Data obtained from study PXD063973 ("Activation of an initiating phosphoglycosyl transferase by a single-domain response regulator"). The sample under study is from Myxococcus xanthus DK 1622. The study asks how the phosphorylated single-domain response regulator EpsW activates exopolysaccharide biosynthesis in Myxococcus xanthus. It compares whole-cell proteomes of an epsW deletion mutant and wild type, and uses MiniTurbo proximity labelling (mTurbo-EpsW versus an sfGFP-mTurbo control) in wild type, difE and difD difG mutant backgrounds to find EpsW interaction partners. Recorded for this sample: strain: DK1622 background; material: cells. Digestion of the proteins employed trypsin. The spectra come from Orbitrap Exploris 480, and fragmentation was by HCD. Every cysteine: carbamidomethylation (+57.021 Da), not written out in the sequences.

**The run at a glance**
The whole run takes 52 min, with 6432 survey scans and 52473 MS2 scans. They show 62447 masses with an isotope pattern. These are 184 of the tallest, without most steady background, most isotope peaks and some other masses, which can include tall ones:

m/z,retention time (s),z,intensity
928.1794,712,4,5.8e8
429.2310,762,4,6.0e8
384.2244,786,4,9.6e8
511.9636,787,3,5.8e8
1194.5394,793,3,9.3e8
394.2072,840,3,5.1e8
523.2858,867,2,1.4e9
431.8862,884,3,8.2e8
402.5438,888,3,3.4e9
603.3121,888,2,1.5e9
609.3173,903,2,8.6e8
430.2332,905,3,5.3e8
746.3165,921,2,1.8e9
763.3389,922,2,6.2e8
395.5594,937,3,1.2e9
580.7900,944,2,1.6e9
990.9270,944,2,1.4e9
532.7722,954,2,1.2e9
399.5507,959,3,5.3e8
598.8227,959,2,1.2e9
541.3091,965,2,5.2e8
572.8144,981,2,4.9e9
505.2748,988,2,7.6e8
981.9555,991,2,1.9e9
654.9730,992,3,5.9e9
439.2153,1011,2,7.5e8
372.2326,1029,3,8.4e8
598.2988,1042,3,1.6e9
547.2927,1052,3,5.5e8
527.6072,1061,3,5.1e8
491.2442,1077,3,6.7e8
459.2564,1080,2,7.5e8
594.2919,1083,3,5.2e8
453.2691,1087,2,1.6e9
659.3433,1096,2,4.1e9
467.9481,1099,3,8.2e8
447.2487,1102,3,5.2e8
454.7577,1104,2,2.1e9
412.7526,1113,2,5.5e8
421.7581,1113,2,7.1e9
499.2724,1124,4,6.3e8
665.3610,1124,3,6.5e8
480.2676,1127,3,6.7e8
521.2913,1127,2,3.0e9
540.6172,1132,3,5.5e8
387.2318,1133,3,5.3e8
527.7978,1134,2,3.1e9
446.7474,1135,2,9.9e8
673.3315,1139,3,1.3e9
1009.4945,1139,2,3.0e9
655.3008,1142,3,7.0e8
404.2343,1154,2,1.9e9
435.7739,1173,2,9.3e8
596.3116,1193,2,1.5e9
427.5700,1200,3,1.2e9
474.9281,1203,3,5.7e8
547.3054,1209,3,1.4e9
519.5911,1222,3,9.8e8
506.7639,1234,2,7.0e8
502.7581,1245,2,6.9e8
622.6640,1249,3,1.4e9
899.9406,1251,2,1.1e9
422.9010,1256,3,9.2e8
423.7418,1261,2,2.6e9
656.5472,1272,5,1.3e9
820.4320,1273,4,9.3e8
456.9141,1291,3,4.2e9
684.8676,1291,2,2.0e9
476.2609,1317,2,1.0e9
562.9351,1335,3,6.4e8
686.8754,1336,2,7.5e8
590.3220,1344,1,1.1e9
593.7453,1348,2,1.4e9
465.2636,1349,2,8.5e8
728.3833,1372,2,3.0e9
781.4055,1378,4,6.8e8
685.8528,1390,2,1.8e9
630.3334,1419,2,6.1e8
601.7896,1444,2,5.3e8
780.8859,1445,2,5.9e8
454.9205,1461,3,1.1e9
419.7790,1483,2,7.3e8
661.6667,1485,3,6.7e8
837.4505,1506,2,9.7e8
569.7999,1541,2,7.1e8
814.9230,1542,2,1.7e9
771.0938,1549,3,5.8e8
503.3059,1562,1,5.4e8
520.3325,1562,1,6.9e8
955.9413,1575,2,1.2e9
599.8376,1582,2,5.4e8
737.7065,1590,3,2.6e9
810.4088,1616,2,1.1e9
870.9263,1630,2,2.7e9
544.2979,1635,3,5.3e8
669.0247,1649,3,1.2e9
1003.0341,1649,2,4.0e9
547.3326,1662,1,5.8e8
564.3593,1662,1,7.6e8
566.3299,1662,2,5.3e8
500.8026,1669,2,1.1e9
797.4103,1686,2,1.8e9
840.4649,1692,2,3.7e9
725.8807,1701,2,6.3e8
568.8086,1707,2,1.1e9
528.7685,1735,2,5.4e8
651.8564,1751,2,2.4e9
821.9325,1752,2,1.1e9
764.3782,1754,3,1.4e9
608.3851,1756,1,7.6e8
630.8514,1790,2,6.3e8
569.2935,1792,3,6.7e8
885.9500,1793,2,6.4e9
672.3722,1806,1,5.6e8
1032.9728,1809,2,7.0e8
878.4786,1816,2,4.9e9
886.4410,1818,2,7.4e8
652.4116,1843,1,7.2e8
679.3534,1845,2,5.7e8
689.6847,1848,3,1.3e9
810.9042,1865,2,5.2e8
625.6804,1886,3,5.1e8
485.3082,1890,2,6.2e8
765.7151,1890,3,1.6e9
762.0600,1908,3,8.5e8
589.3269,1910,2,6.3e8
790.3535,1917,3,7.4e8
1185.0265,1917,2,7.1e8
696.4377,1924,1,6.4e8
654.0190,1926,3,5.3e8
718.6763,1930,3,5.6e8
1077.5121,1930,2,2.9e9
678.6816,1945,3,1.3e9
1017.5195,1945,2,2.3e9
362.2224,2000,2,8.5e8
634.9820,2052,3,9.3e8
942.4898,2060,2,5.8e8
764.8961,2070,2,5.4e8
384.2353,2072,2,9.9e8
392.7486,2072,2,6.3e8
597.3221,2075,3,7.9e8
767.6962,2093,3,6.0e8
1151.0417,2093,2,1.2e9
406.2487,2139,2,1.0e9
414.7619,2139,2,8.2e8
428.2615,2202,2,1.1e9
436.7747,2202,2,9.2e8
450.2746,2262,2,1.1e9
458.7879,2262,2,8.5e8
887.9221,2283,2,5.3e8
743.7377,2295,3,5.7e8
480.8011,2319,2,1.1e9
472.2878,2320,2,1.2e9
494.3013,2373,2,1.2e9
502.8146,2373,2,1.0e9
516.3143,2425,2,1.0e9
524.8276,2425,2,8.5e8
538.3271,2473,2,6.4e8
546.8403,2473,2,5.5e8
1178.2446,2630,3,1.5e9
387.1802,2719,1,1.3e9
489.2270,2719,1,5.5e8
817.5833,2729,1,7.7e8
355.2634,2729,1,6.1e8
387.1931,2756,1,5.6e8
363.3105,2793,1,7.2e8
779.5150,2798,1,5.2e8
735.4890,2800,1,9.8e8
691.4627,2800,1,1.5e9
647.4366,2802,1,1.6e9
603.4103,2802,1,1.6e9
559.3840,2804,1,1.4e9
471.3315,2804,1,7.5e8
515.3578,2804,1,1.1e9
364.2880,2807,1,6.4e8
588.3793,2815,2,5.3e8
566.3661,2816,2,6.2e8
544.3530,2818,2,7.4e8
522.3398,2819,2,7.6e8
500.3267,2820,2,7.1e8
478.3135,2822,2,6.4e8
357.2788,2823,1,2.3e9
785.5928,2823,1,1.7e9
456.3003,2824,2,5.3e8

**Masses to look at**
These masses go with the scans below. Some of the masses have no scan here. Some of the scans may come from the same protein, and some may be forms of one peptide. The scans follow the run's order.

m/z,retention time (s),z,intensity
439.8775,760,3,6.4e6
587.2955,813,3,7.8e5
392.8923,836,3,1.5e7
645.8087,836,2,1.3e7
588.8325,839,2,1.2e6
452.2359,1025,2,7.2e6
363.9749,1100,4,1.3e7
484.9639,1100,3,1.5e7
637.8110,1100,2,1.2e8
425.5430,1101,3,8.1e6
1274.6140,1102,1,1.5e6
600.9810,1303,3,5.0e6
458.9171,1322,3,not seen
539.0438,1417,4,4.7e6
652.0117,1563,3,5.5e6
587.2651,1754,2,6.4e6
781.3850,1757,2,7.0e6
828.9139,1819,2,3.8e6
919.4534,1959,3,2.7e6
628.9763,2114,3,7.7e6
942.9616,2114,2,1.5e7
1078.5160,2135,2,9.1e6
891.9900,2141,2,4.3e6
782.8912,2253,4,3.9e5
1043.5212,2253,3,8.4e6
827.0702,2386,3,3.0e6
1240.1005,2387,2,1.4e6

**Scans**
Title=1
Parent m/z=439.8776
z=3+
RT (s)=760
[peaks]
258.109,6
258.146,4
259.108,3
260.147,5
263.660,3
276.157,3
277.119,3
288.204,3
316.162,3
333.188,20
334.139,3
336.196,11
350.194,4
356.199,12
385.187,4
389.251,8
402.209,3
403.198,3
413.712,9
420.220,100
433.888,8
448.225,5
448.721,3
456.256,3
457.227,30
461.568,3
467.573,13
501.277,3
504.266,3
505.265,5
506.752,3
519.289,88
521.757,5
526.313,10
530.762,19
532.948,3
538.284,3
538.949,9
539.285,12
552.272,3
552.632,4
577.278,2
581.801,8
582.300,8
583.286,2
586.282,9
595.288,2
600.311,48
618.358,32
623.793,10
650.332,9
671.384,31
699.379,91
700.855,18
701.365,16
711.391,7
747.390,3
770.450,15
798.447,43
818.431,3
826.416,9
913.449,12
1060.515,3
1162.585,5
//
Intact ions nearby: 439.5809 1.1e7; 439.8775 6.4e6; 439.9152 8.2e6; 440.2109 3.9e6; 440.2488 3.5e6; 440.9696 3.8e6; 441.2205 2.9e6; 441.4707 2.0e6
Best match: AGEFSDGQHTLR
Posterior probability: 99%
What each peak is: 457.227 [y8++] | 530.762 [y9++] | 913.449 [y8] | 356.199 [y6++] | 623.793 [y11++] | 526.313 [y4] | 413.712 [y7++] | 586.282 [y10-H2O++] | 826.416 [y7] | 389.251 [y3] | 711.391 [y6] | 258.109 [b3] | 448.225 [y8-H2O++] | 521.757 [y9-H2O++] | 448.721 [y8-NH3++] | 288.204 [y2] | 263.660 [y4++] | 1060.515 [y9] | 595.288 [y10++]
Likely interfering peptide: LRGESGVVVSTGR/3 at m/z 439.58, with 333.188 [y3] | 420.220 [y4] | 456.256 [b4] | 519.289 [y5] | 600.311 [b6] | 618.358 [y6] | 699.379 [b7] | 798.447 [b8]

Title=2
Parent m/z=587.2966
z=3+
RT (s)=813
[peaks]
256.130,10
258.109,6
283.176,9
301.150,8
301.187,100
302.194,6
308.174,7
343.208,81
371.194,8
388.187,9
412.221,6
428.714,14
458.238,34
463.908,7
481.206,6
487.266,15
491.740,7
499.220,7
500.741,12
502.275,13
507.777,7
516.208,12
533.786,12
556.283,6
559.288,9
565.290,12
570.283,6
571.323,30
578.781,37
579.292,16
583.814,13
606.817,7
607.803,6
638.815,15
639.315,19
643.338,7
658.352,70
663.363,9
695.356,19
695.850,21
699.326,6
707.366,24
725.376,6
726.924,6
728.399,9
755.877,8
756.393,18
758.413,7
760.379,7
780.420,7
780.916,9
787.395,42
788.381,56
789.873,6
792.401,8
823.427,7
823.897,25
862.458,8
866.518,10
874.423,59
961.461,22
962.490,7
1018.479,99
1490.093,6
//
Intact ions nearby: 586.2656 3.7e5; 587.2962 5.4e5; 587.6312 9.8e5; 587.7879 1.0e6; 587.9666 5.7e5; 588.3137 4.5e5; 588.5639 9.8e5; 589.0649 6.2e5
Best match: LAGEIM[Oxidation]DAANNRGNAVK
Posterior probability: 90%
What each peak is: 788.381 [y15++] | 823.897 [y16++] | 639.315 [y12++ M+1] | 695.356 [y13++] | 638.815 [y12++] | 565.290 [y11++] | 371.194 [b4] | 507.777 [y10++] | 758.413 [y7] | 556.283 [y11-H2O++]
Likely interfering peptide: GVGSSESIDPAR/2 at m/z 587.79, with 301.150 [b4] | 343.208 [y3] | 388.187 [b5] | 458.238 [y4] | 571.323 [y5] | 658.352 [y6] | 787.395 [y7] | 874.423 [y8] | 961.461 [y9] | 1018.479 [y10]

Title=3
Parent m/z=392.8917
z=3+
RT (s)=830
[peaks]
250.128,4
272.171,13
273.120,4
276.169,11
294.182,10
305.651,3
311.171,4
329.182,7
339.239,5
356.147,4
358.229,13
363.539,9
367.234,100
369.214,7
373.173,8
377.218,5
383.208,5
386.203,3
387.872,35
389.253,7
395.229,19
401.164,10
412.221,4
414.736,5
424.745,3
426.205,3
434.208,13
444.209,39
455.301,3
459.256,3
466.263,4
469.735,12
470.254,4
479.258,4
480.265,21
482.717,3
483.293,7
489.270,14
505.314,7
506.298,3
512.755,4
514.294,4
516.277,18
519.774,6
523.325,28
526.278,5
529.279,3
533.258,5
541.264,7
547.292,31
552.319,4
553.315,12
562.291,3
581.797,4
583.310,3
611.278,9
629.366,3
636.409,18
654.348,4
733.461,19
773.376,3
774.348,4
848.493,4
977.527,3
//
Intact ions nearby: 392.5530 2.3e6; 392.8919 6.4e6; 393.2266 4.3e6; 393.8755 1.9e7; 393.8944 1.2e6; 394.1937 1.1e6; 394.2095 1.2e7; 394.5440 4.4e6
Best match: AKEDPLKTFK
Posterior probability: 99%
What each peak is: 367.234 [y6++] | 444.209 [b4] | 523.325 [y4] | 480.265 [y8-H2O++] | 733.461 [y6] | 395.229 [y3] | 636.409 [y5] | 489.270 [y8++] | 358.229 [y6-H2O++] | 553.315 [y9++] | 276.169 [y2-H2O] | 294.182 [y2] | 373.173 [internal-KED] | 505.314 [y4-H2O] | 541.264 [b5] | 369.214 [y9+++] | 329.182 [b3] | 339.239 [internal-PLK] | 377.218 [y3-H2O] | 383.208 [b7-NH3++] | 311.171 [b3-H2O] | 848.493 [y7] | 654.348 [b6] | 977.527 [y8] | 424.745 [y7++] | 506.298 [y4-NH3]

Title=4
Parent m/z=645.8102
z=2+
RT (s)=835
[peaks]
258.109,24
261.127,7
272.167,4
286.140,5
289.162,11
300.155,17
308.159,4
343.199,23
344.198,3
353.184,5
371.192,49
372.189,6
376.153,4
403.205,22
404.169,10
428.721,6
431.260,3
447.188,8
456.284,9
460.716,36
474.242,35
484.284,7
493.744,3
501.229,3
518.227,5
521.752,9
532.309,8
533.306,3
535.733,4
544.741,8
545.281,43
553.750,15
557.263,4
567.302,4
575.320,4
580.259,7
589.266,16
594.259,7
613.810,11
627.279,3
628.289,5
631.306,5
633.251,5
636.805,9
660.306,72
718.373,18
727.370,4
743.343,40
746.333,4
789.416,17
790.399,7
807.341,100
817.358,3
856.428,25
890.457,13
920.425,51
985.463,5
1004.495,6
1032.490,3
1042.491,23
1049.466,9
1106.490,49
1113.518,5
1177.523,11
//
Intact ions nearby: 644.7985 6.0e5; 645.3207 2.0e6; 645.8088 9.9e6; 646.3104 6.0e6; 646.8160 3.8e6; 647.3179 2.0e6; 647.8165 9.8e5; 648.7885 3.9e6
Against scan 2, this peptide measures about 469.26 Da lighter. The peaks in common include that scan's b4. Shifted by that mass, divided by the ion's charge: scan 2's y13++ to 460.716 (y8++ here), y15++ to 553.750 (y10++ here), y16++ to 589.266 (y11++ here).
Best match: LAGEIM[Oxidation]DAANNR
Posterior probability: 99%
What each peak is: 807.341 [y7] | 660.306 [y6] | 920.425 [y8] | 371.192 [b4] | 1106.490 [y10] | 545.281 [y5] | 743.343 [y7-CH4SO] | 460.716 [y8++] | 474.242 [y4] | 856.428 [y8-CH4SO] | 258.109 [internal-AGE] | 343.199 [a4] | 1042.491 [y10-CH4SO] | 403.205 [y3] | 300.155 [internal-GEI] | 589.266 [y11++] | 553.750 [y10++] | 613.810 [p-CH4SO++] | 1177.523 [y11] | 289.162 [y2] | 404.169 [y7++] | 636.805 [p-H2O++] | 521.752 [y10-CH4SO++] | 1049.466 [y9] | 447.188 [internal-GEIM[Oxidation]] | 544.741 [y10-H2O++] | 580.259 [y11-H2O++] | 261.127 [internal-IM[Oxidation]] | 631.306 [b6] | 353.184 [b4-H2O] | 985.463 [y9-CH4SO] | 376.153 [internal-IM[Oxidation]D] | 746.333 [b7]
Likely interfering peptide: GDLNTAANTNLGK/2 at m/z 644.83, with 286.140 [b3] | 431.260 [y4] | 501.229 [b5] | 532.309 [y5]

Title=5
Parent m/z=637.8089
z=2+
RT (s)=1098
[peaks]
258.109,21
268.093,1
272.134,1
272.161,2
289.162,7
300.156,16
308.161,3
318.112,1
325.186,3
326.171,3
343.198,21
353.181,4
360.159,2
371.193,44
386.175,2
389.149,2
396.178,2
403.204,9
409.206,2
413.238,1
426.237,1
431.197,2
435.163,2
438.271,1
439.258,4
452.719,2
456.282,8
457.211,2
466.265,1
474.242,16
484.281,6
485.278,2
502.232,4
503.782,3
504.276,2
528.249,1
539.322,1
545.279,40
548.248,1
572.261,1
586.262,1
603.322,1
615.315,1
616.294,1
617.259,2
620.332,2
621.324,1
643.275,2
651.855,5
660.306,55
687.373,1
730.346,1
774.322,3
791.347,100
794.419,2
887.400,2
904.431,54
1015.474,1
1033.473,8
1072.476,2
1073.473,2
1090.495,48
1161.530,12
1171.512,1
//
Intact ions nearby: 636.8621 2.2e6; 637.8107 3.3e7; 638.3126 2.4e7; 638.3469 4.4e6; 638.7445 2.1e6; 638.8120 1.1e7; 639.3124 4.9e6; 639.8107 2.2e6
Against scan 4, this peptide measures about 16.00 Da lighter. Recurring here: that scan's b4, y2, y3, y4, y5 and y6. Moved by the same mass, divided by the ion's charge: that scan's b6 to 615.315, b7 to 730.346, y7 to 791.347, y7++ to 396.178, y8 to 904.431.
Best match: LAGEIMDAANNR
Posterior probability: 99%
What each peak is: 791.347 [y7] | 660.306 [y6] | 904.431 [y8] | 1090.495 [y10] | 371.193 [b4] | 545.279 [y5] | 258.109 [internal-AGE] | 343.198 [a4] | 474.242 [y4] | 300.156 [internal-GEI] | 1161.530 [y11] | 403.204 [y3] | 456.282 [a5] | 1033.473 [y9] | 289.162 [y2] | 484.281 [b5] | 353.181 [b4-H2O] | 774.322 [y7-NH3] | 452.719 [y8++] | 1073.473 [y10-NH3] | 396.178 [y7++] | 643.275 [y6-NH3] | 457.211 [y4-NH3] | 386.175 [y3-NH3] | 887.400 [y8-NH3] | 1072.476 [y10-H2O] | 431.197 [internal-GEIM] | 360.159 [internal-IMD] | 389.149 [internal-MDAA] | 615.315 [b6] | 528.249 [y5-NH3] | 272.134 [y2-NH3] | 466.265 [b5-H2O] | 318.112 [internal-MDA] | 572.261 [y11-H2O++] | 730.346 [b7]

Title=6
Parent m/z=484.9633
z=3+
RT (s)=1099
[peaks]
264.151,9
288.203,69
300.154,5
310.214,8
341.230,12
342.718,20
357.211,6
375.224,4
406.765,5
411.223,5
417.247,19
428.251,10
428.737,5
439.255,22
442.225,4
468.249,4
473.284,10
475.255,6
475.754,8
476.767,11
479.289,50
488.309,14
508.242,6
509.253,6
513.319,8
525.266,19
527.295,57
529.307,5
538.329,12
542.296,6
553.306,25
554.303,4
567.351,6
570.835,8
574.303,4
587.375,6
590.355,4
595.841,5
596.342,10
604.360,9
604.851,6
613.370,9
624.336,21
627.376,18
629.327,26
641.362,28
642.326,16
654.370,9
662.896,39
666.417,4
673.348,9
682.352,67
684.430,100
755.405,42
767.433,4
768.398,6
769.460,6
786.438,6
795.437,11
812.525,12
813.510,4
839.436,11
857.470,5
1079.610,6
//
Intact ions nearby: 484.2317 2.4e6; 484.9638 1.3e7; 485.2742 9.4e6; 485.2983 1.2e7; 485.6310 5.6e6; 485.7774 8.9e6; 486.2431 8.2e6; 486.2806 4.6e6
Best match: KALDNVKPVLEVK
Posterior probability: 99%
What each peak is: 684.430 [y6] | 479.289 [p-NH3+++] | 662.896 [y12++] | 641.362 [b6] | 439.255 [internal-PVLE] | 624.336 [b6-NH3] | 342.718 [y6++] | 525.266 [b5-NH3] | 627.376 [y11++] | 488.309 [y4] | 812.525 [y7] | 428.251 [b4] | 604.360 [b11++] | 613.370 [a6] | 310.214 [internal-PVL] | 570.835 [y10++] | 513.319 [y9++] | 769.460 [b7] | 542.296 [b5] | 357.211 [y3-H2O] | 587.375 [y5] | 411.223 [b4-NH3] | 406.765 [y7++] | 595.841 [b11-NH3++] | 300.154 [internal-ALD] | 666.417 [y6-H2O] | 375.224 [y3]

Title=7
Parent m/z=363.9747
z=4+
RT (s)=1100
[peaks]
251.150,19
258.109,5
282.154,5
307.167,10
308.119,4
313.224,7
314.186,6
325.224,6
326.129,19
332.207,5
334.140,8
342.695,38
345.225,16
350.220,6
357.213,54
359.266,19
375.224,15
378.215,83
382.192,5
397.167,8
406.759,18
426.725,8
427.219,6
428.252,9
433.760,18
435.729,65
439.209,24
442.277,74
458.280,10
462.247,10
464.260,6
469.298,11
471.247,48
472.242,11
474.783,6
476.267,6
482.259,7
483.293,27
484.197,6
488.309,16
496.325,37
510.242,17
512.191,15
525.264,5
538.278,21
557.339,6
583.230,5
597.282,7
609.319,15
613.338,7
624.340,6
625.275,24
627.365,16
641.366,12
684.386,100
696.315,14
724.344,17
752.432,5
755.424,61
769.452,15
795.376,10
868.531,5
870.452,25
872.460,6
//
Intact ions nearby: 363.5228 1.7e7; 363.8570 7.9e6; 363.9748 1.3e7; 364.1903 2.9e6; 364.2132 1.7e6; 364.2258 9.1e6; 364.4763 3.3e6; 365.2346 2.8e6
Same neutral mass as scan 6, in a different charge state and at about the same time. Recurring here: scan 6's b4, b6, b7, y3, y4 and y7++.
Best match: KALDNVKPVLEVK
Posterior probability: 99%
What each peak is: 357.213 [y3-H2O] | 483.293 [b9++] | 406.759 [y7++] | 433.760 [b8++] | 488.309 [y4] | 769.452 [b7] | 375.224 [y3] | 641.366 [b6] | 428.252 [b4] | 313.224 [b3] | 624.340 [b6-NH3] | 474.783 [b9-NH3++] | 752.432 [b7-NH3] | 525.264 [b5-NH3]
Likely interfering peptide: FADAGMHLVK/3 at m/z 363.52, with 334.140 [b3] | 359.266 [y3] | 496.325 [y4] | 627.365 [y5] | 684.386 [y6] | 755.424 [y7] | 870.452 [y8]

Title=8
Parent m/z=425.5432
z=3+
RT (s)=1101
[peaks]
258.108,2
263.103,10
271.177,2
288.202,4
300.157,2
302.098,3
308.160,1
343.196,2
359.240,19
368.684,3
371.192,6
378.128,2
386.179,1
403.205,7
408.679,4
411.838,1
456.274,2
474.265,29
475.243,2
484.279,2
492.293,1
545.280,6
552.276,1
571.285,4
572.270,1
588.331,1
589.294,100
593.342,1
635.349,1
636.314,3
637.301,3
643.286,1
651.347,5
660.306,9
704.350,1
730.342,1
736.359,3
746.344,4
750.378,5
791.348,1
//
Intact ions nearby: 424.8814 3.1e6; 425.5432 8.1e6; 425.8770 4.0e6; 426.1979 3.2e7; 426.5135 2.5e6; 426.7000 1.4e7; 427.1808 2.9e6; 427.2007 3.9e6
Same neutral mass as scan 5, at another charge and at about the same time. The peaks in common include scan 5's b4, b5, b7, y3, y5, y6 and y7.
Best match: LAGEIMDAANNR
Posterior probability: 90%
What each peak is: 660.306 [y6] | 403.205 [y3] | 371.192 [b4] | 545.280 [y5] | 484.279 [b5] | 343.196 [a4] | 572.270 [y11-H2O++] | 791.348 [y7] | 643.286 [y6-NH3] | 730.342 [b7] | 386.179 [y3-NH3]
Likely interfering peptide: DFDDAIR/2 at m/z 426.20, with 263.103 [b2] | 288.202 [y2] | 359.240 [y3] | 378.128 [b3] | 474.265 [y4] | 589.294 [y5] | 736.359 [y6]

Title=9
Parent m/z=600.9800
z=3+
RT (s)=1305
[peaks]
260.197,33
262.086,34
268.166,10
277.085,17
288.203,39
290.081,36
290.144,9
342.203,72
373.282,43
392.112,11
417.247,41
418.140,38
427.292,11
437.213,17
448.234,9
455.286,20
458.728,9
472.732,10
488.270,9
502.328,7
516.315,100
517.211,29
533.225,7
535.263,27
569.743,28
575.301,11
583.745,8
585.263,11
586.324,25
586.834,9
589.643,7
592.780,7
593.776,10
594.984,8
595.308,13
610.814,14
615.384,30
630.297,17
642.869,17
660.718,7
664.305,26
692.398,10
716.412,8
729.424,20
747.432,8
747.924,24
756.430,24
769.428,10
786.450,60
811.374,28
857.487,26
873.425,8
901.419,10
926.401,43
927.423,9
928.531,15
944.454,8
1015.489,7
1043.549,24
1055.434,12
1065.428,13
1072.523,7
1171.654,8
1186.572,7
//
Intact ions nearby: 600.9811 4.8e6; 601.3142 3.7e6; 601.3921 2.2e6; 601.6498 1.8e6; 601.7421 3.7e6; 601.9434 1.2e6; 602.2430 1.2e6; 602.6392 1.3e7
Best match: CEQVIKDAAGNVVELR
Posterior probability: 99%
What each peak is: 516.315 [y4] | 342.203 [internal-VEL] | 786.450 [y7] | 417.247 [y3] | 288.203 [y2] | 418.140 [b3] | 290.081 [b2] | 262.086 [a2] | 615.384 [y5] | 517.211 [b4] | 857.487 [y8] | 586.324 [y11++] | 1043.549 [y10] | 747.924 [y14-NH3++] | 756.430 [y14++] | 729.424 [y6] | 642.869 [y12++] | 630.297 [b5] | 437.213 [b7++] | 928.531 [y9] | 595.308 [p-NH3+++] | 585.263 [b11-NH3++] | 769.428 [y7-NH3] | 692.398 [y13++] | 593.776 [b11++] | 472.732 [b8++] | 927.423 [b8-NH3] | 747.432 [y14-H2O++] | 594.984 [p-H2O+++] | 944.454 [b8] | 1171.654 [y11] | 873.425 [b7] | 1186.572 [b11] | 1072.523 [b10] | 1015.489 [b9]
Likely interfering peptide: M[Oxidation]EDFESSWR/2 at m/z 601.74, with 277.085 [b2] | 392.112 [b3] | 448.234 [y3] | 535.263 [y4] | 664.305 [y5] | 811.374 [y6] | 926.401 [y7]

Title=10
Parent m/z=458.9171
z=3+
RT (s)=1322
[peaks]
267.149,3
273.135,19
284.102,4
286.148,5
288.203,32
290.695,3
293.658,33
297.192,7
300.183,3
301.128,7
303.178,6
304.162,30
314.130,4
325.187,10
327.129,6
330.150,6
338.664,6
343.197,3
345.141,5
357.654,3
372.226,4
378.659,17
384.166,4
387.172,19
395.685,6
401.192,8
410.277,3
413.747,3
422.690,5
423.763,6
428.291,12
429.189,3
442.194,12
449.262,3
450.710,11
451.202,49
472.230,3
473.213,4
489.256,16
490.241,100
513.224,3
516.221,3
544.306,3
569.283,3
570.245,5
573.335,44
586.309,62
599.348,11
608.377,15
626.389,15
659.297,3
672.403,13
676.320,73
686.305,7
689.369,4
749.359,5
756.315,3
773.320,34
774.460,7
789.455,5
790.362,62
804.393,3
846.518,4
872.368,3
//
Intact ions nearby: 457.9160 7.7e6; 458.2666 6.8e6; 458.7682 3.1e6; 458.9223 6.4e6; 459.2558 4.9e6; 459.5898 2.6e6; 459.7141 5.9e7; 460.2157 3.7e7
Best match: VGGATYQVPVEVR
Posterior probability: 40%
What each peak is: 599.348 [y5] | 413.747 [y7++] | 267.149 [b4-H2O] | 300.183 [y5++]

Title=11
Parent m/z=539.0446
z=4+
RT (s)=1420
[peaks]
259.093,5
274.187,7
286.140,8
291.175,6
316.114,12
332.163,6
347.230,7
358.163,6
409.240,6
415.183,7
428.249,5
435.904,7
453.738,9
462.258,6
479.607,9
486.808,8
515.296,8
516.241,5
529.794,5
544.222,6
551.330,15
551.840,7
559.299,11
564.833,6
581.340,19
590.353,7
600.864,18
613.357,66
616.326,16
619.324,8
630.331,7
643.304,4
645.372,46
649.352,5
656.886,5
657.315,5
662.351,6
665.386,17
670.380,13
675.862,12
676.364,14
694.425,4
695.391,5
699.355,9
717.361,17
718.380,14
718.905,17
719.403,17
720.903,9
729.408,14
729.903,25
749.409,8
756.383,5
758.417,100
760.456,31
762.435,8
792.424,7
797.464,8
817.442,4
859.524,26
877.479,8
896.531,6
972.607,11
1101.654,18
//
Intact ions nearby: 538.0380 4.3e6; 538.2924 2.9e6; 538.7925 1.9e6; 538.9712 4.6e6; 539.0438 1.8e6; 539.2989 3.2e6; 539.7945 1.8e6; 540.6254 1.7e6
Best match: AKIDMASPNPVLRDPPIYR
Posterior probability: 99%
What each peak is: 613.357 [y10++] | 645.372 [y5] | 581.340 [internal-PVLRD] | 719.403 [y12++ M+1] | 718.905 [y12++] | 717.361 [b7] | 670.380 [y11++] | 559.299 [b5] | 699.355 [b7-H2O] | 479.607 [y12+++] | 515.296 [y8++] | 630.331 [b6] | 409.240 [y10+++] | 564.833 [y9++] | 428.249 [b4]
Likely interfering peptide: VGEEVEIVGIKDTVK/3 at m/z 538.97, with 286.140 [b3] | 347.230 [y3] | 415.183 [b4] | 462.258 [y4] | 590.353 [y5] | 756.383 [b7] | 760.456 [y7] | 859.524 [y8] | 972.607 [y9] | 1101.654 [y10]

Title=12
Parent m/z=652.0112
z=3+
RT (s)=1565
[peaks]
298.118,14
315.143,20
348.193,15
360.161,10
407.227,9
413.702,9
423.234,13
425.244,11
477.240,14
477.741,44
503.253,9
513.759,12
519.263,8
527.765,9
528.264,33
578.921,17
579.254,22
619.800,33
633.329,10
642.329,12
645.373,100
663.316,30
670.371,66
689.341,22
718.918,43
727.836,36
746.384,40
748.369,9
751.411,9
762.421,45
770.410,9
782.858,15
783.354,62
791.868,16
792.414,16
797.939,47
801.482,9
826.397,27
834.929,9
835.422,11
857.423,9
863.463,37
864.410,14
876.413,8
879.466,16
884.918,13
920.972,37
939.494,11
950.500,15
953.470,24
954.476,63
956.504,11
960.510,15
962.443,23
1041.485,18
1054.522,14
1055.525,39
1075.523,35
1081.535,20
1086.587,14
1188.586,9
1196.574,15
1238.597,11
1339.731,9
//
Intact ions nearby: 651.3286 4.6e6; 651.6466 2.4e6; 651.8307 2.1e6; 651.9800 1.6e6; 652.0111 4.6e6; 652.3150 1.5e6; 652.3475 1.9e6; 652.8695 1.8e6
Against scan 11, this peptide measures about 199.14 Da lighter. Recurring here: scan 11's y5, y11++ and y12++. Moved by the same mass: that scan's b5 to 360.161 (b3 here).
Best match: IDMASPNPVLRDPPIYR
Posterior probability: 90%
What each peak is: 645.373 [y5] | 670.371 [y11++] | 797.939 [y14++] | 762.421 [y13++] | 718.918 [y12++] | 863.463 [y15++] | 920.972 [y16++] | 360.161 [b3] | 1339.731 [y11]

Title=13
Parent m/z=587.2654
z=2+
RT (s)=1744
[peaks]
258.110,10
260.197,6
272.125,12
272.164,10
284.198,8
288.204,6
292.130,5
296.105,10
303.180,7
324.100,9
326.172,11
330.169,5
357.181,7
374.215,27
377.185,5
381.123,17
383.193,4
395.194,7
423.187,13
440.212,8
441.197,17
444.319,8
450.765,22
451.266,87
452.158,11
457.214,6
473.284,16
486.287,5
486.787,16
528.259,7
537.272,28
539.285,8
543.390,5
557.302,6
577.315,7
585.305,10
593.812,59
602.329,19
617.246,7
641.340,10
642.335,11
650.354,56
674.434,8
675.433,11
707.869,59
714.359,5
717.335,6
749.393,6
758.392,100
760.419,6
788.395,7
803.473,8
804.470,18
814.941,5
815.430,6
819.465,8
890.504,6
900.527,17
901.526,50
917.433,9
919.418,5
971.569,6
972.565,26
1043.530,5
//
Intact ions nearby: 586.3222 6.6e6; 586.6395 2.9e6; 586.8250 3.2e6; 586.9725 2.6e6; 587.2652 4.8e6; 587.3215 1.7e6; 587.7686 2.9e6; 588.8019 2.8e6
Best match: SIAEGVCYGAF
Posterior probability: 65%
What each peak is: 272.164 [b3] | 539.285 [b6-H2O] | 617.246 [y5] | 457.214 [y4] | 717.335 [b7] | 557.302 [b6] | 919.418 [b9-H2O] | 383.193 [b4-H2O]

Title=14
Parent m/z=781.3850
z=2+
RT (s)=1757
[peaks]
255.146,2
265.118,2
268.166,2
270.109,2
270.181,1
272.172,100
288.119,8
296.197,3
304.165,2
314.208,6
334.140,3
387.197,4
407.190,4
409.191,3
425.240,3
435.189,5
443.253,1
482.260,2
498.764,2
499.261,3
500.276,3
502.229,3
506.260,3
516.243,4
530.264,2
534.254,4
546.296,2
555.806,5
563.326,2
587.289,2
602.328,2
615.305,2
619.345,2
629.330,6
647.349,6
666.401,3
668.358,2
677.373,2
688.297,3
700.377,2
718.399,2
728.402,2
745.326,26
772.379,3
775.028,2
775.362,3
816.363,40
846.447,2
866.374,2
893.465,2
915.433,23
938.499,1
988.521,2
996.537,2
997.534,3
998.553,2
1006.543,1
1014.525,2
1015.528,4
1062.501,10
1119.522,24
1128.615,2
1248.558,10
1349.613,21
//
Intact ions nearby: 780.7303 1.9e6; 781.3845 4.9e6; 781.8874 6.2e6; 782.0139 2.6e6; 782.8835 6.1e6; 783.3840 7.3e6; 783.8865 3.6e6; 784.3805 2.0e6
Best match: LVTEGFVAGWDDPR
Posterior probability: 99%
What each peak is: 272.172 [y2] | 816.363 [y7] | 745.326 [y6] | 1119.522 [y10] | 915.433 [y8] | 1349.613 [y12] | 1248.558 [y11] | 1062.501 [y9] | 288.119 [internal-TEG] | 314.208 [b3] | 629.330 [b6-H2O] | 435.189 [internal-TEGF] | 387.197 [y3] | 296.197 [b3-H2O] | 425.240 [b4-H2O] | 334.140 [internal-EGF] | 772.379 [p-H2O++] | 500.276 [b5] | 502.229 [y4] | 304.165 [internal-GFV] | 255.146 [y2-NH3] | 728.402 [b7-H2O] | 482.260 [b5-H2O] | 270.109 [internal-TEG-H2O] | 443.253 [b4]

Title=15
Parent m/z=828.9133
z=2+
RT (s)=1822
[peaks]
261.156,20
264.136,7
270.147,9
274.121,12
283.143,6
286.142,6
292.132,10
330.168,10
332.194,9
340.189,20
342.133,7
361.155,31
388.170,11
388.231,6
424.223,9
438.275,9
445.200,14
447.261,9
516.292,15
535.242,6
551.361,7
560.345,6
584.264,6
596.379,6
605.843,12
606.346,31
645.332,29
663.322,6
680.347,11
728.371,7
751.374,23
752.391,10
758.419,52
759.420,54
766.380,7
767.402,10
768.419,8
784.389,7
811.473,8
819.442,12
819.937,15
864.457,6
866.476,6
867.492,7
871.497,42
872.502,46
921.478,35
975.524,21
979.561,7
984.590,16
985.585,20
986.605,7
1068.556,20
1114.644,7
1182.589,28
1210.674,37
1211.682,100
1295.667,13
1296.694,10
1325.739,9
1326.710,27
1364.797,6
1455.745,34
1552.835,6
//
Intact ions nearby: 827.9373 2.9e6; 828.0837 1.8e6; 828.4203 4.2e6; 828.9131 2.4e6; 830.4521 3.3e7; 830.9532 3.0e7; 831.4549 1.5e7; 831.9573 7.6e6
Best match: SICLNFGLAQQYGGK isolated at M+1
Posterior probability: 99%
What each peak is: 921.478 [y9] | 361.155 [b3] | 1182.589 [y11] | 751.374 [y7] | 261.156 [y3] | 1068.556 [y10] | 1295.667 [y12] | 680.347 [y6] | 424.223 [y4] | 728.371 [y13++] | 864.457 [y8] | 663.322 [y6-NH3] | 535.242 [y5-NH3]

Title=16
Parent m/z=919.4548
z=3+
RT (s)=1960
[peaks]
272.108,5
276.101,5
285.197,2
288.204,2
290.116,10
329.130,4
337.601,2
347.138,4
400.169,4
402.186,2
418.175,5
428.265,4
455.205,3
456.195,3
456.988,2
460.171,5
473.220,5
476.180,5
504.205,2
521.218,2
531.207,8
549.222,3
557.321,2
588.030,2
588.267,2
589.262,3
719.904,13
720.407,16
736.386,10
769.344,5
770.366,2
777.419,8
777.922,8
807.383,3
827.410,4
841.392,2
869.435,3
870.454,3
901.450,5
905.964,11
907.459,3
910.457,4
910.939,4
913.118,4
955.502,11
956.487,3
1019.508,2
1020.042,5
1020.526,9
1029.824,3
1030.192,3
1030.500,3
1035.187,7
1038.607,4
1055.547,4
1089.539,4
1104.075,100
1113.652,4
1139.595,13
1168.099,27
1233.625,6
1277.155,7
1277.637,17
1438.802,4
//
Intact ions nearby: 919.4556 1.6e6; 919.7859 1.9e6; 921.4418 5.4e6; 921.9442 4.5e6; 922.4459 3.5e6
Best match: MASMGAPAEVAADDPLDRLELEAQVR isolated at M+1
Posterior probability: 99%
What each peak is: 1104.075 [y20++] | 1168.099 [y22++] | 720.407 [y12++ M+1] | 1139.595 [y21++] | 719.904 [y12++] | 905.964 [y16++] | 955.502 [y17++] | 290.116 [b3] | 531.207 [b6-H2O] | 777.922 [y13++ M+1] | 777.419 [y13++] | 1277.155 [y24++] | 1233.625 [y23++] | 272.108 [b3-H2O] | 460.171 [b5-H2O] | 276.101 [internal-SMG] | 1020.042 [y18++] | 1055.547 [y19++] | 347.138 [internal-ASMG] | 1438.802 [y12] | 827.410 [y7-NH3] | 913.118 [p-H2O+++] | 1113.652 [y9] | 870.454 [y15++] | 549.222 [b6] | 557.321 [y9++]

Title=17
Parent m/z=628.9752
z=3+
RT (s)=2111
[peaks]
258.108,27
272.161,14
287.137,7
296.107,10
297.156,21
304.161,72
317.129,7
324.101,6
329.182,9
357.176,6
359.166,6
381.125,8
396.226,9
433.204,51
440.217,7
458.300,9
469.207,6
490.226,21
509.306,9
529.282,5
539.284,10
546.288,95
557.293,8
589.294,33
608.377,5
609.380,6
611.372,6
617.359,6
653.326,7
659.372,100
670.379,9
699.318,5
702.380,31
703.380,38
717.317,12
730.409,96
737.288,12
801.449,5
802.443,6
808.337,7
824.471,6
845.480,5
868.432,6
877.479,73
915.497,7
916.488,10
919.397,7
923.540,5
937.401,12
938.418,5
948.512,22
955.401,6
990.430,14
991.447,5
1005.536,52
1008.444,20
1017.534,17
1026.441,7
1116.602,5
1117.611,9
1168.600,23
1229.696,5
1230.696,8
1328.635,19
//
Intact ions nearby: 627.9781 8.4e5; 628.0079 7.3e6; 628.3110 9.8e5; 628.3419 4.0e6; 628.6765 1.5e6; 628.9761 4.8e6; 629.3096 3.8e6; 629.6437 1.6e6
Best match: SIAEGVCYGAFALIEER
Posterior probability: 99%
What each peak is: 659.372 [y5] | 730.409 [y6] | 546.288 [y4] | 877.479 [y7] | 304.161 [y2] | 1005.536 [y9] | 433.204 [y3] | 258.108 [internal-AEG] | 1168.600 [y10] | 948.512 [y8] | 1008.444 [b10] | 1328.635 [y11] | 272.161 [b3] | 990.430 [b10-H2O] | 937.401 [b9] | 717.317 [b7] | 539.284 [b6-H2O] | 296.107 [internal-CY-CO] | 557.293 [b6] | 381.125 [internal-CYG] | 919.397 [b9-H2O] | 440.217 [b5-H2O] | 287.137 [y2-NH3] | 317.129 [internal-GVC] | 357.176 [internal-AEGV] | 324.101 [internal-CY] | 699.318 [b7-H2O]

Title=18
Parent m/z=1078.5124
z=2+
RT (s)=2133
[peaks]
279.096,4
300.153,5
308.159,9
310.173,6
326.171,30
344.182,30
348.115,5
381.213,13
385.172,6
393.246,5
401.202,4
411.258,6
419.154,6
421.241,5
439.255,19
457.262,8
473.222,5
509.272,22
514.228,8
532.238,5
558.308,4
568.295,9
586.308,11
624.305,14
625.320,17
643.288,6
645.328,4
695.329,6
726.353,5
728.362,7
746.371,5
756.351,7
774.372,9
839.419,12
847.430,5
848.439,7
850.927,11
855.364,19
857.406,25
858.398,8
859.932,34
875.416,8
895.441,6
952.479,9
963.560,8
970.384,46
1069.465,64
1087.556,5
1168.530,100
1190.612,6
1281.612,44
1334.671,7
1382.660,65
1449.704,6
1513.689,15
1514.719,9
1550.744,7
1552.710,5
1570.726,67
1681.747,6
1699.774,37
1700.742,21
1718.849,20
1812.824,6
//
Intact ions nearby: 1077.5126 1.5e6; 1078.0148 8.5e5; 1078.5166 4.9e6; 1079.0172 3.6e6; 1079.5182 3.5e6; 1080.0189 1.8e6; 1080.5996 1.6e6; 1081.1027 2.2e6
Best match: not identified

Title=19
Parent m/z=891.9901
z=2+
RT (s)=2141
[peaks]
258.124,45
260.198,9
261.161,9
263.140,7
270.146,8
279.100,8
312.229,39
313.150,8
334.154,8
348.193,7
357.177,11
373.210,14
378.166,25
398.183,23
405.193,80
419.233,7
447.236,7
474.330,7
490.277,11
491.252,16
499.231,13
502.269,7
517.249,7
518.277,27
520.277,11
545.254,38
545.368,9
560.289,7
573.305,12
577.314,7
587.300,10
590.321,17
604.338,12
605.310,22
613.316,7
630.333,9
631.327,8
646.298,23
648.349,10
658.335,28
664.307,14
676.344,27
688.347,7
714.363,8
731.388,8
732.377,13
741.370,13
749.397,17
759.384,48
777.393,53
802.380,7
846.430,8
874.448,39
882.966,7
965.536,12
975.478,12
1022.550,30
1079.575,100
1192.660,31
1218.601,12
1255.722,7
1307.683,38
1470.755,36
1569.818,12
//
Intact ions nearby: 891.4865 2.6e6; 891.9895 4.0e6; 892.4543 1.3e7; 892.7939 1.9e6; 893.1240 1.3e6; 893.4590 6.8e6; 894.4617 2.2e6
Best match: none found

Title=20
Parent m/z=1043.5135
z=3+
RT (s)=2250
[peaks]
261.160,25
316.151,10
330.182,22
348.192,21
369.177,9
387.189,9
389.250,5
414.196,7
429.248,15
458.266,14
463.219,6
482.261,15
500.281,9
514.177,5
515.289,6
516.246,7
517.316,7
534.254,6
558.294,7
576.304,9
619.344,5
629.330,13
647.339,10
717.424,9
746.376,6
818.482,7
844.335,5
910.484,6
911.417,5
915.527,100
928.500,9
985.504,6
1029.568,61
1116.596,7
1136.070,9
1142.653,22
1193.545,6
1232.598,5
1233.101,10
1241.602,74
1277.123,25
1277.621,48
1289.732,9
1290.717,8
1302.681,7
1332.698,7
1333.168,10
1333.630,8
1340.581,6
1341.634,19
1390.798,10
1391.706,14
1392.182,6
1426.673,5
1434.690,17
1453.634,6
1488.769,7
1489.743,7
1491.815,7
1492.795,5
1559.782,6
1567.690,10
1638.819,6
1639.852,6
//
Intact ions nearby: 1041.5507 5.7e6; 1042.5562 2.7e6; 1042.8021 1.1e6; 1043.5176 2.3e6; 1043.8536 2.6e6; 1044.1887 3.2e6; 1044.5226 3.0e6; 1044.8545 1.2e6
Best match: LFSVEAPDADDSKDFTTFLNPTSLQTLR
Posterior probability: 90%
What each peak is: 915.527 [y8] | 1241.602 [y22++] | 1029.568 [y9] | 1277.621 [y23++ M+1] | 261.160 [b2] | 1277.123 [y23++] | 1142.653 [y10] | 330.182 [b3-H2O] | 348.192 [b3] | 1341.634 [y24++] | 1434.690 [y26++] | 429.248 [b4-H2O] | 458.266 [y8++] | 629.330 [b6-H2O] | 1233.101 [y22-NH3++] | 647.339 [b6] | 316.151 [internal-SVE] | 387.189 [internal-SVEA] | 1289.732 [y11] | 500.281 [y4-NH3] | 717.424 [y6] | 576.304 [b5] | 1491.815 [y13] | 517.316 [y4] | 558.294 [b5-H2O] | 818.482 [y7] | 463.219 [internal-FSVE] | 515.289 [y9++] | 514.177 [internal-PDADD] | 619.344 [a6] | 911.417 [b17-H2O++] | 1232.598 [y22-H2O++] | 389.250 [y3]
Likely interfering peptide: AINDLAGEWSALVDQSQLR/2 at m/z 1043.53, with 414.196 [b4] | 746.376 [y6] | 1116.596 [y10] | 1302.681 [y11] | 1559.782 [y14]

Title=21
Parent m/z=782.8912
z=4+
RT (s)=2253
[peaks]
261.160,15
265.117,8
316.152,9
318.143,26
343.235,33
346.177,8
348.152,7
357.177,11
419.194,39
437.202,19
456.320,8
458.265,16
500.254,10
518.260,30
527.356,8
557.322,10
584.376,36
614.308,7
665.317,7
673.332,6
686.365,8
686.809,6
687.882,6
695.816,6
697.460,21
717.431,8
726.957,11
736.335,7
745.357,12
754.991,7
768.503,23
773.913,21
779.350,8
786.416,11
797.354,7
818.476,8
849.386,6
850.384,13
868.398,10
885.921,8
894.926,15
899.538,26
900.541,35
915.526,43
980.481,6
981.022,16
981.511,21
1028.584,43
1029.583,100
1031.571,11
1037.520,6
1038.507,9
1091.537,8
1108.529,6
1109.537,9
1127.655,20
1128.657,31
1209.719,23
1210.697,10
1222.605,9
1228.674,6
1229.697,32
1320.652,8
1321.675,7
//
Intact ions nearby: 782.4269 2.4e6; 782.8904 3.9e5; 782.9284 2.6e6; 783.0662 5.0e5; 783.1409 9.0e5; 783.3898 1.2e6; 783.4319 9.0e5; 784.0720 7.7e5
Same neutral mass as scan 20, in a different charge state and at about the same time. Shared peaks include scan 20's b2, y6, y7, y8, y8++ and y9.
Best match: LFSVEAPDADDSKDFTTFLNPTSLQTLR
Posterior probability: 60%
What each peak is: 1029.583 [y9] | 915.526 [y8] | 458.265 [y8++] | 261.160 [b2] | 818.476 [y7] | 717.431 [y6] | 1091.537 [y19-NH3++]
Likely interfering peptide: ATYTVEMALGALVPK/2 at m/z 782.43, with 343.235 [y3] | 437.202 [b4] | 456.320 [y4] | 527.356 [y5] | 584.376 [y6] | 665.317 [b6] | 697.460 [y7] | 768.503 [y8] | 899.538 [y9] | 980.481 [b9] | 1028.584 [y10] | 1127.655 [y11]

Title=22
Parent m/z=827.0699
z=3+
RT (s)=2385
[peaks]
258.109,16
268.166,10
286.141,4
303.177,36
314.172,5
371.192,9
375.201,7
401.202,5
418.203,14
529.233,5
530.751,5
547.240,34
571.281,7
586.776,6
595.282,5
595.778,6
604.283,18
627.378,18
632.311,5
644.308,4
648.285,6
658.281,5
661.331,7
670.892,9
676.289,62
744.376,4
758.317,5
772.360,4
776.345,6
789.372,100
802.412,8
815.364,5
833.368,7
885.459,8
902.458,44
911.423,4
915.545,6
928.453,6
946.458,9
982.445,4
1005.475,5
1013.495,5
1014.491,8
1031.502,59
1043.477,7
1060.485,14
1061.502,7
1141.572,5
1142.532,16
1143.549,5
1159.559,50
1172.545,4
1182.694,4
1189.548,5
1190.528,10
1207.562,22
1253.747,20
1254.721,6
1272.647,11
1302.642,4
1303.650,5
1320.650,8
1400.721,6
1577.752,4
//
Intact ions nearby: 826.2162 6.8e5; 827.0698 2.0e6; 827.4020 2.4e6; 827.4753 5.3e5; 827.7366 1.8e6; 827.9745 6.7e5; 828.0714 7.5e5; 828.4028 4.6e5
Best match: TTTNETQGLNFLQEIIEEDQR
Posterior probability: 99%
What each peak is: 789.372 [y6] | 676.289 [y5] | 1031.502 [y8] | 1159.559 [y9] | 902.458 [y7] | 303.177 [y2] | 547.240 [b5] | 1207.562 [b11] | 258.109 [internal-QE] | 1142.532 [y9-NH3] | 1060.485 [b10] | 418.203 [y3] | 1272.647 [y10] | 1190.528 [b11-NH3] | 371.192 [internal-LQE] | 946.458 [b9] | 1320.650 [b12] | 1014.491 [y8-NH3] | 571.281 [y9-H2O++] | 375.201 [internal-LNF] | 833.368 [b8] | 1043.477 [b10-NH3] | 928.453 [b9-H2O] | 776.345 [b7] | 648.285 [b6] | 1013.495 [y8-H2O] | 529.233 [b5-H2O] | 815.364 [b8-H2O] | 1189.548 [b11-H2O] | 658.281 [y5-H2O] | 1303.650 [b12-H2O M+1] | 286.141 [b3-H2O] | 1302.642 [b12-H2O] | 772.360 [y6-NH3] | 1577.752 [b14]

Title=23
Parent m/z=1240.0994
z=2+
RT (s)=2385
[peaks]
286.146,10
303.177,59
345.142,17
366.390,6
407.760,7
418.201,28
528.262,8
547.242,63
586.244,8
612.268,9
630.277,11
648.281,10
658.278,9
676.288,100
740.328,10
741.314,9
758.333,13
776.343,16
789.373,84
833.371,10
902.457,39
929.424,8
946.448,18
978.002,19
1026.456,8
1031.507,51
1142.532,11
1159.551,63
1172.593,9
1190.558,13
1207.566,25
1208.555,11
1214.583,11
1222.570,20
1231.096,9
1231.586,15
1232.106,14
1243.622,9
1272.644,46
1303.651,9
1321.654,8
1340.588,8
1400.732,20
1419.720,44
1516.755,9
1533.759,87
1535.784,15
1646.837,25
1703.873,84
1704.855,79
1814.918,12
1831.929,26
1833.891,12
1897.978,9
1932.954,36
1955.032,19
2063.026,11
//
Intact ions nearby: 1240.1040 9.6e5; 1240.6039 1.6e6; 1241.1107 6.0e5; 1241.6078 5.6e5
Same neutral mass as scan 22, at another charge and at about the same time. Recurring here: that scan's b11, y2, y5, y6, y7, y8, y9 and y10.
Best match: TTTNETQGLNFLQEIIEEDQR
Posterior probability: 99%
What each peak is: 676.288 [y5] | 1533.759 [y12] | 1703.873 [y14] | 789.373 [y6] | 1159.551 [y9] | 547.242 [b5] | 303.177 [y2] | 1031.507 [y8] | 1272.644 [y10] | 1419.720 [y11] | 902.457 [y7] | 1932.954 [b17] | 418.201 [b4] | 1831.929 [y15] | 1646.837 [y13] | 1207.566 [b11] | 946.448 [b9] | 345.142 [internal-TNE] | 776.343 [b7] | 1231.586 [p-NH3++] | 758.333 [b7-H2O] | 1814.918 [y15-NH3] | 630.277 [b6-H2O] | 1142.532 [y9-NH3] | 648.281 [b6] | 286.146 [y2-NH3] | 833.371 [b8] | 1516.755 [y12-NH3] | 1231.096 [p-H2O++] | 658.278 [y5-H2O] | 929.424 [b9-NH3]

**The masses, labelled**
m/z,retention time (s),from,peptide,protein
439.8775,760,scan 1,AGEFSDGQHTLR,glnS
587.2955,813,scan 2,LAGEIM[Oxidation]DAANNRGNAVK,rpsG
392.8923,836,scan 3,AKEDPLKTFK,rpsG
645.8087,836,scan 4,LAGEIM[Oxidation]DAANNR,rpsG
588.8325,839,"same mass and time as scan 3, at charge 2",AKEDPLKTFK,rpsG
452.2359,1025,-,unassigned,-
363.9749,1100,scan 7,KALDNVKPVLEVK,rpsG
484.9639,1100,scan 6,KALDNVKPVLEVK,rpsG
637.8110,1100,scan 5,LAGEIMDAANNR,rpsG
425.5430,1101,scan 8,LAGEIMDAANNR,rpsG
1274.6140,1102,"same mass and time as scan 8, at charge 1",LAGEIMDAANNR,rpsG
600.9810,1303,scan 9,CEQVIKDAAGNVVELR,glnS
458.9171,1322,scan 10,VGGATYQVPVEVR (only a guess),"rpsG, if the peptide is right"
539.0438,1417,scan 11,AKIDMASPNPVLRDPPIYR,glnS
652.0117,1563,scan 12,IDMASPNPVLRDPPIYR,glnS
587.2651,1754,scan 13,SIAEGVCYGAF (uncertain),"rpsG, if the peptide is right"
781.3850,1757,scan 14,LVTEGFVAGWDDPR,glnS
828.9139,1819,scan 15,SICLNFGLAQQYGGK isolated at M+1,glnS
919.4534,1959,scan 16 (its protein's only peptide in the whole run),MASMGAPAEVAADDPLDRLELEAQVR isolated at M+1,cheA (rests on one peptide)
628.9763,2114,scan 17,SIAEGVCYGAFALIEER,rpsG
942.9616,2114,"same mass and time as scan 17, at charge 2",SIAEGVCYGAFALIEER,rpsG
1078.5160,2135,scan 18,unassigned,-
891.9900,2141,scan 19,unassigned,-
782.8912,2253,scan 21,LFSVEAPDADDSKDFTTFLNPTSLQTLR (uncertain),"glnS, if the peptide is right"
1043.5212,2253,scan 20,LFSVEAPDADDSKDFTTFLNPTSLQTLR,glnS
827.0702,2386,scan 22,TTTNETQGLNFLQEIIEEDQR,glnS
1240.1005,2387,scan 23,TTTNETQGLNFLQEIIEEDQR,glnS

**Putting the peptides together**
- Scans 1, 9, 11, 12, 14, 15, 20, 22 and 23: 8 peptides of Glutamine--tRNA ligase (glnS, Q1D9U0). These scans cover residues 2-22, 49-63, 165-195, 279-292, 423-438 and 478-505 of its 562 residues. Scan 21 may belong here too.
- Scans 2, 3, 4, 5, 6, 7, 8 and 17: 5 peptides of Small ribosomal subunit protein uS7 (rpsG, Q1D778). These scans cover residues 37-76 and 120-136 of its 156 residues. Scans 10 and 13 may belong here too.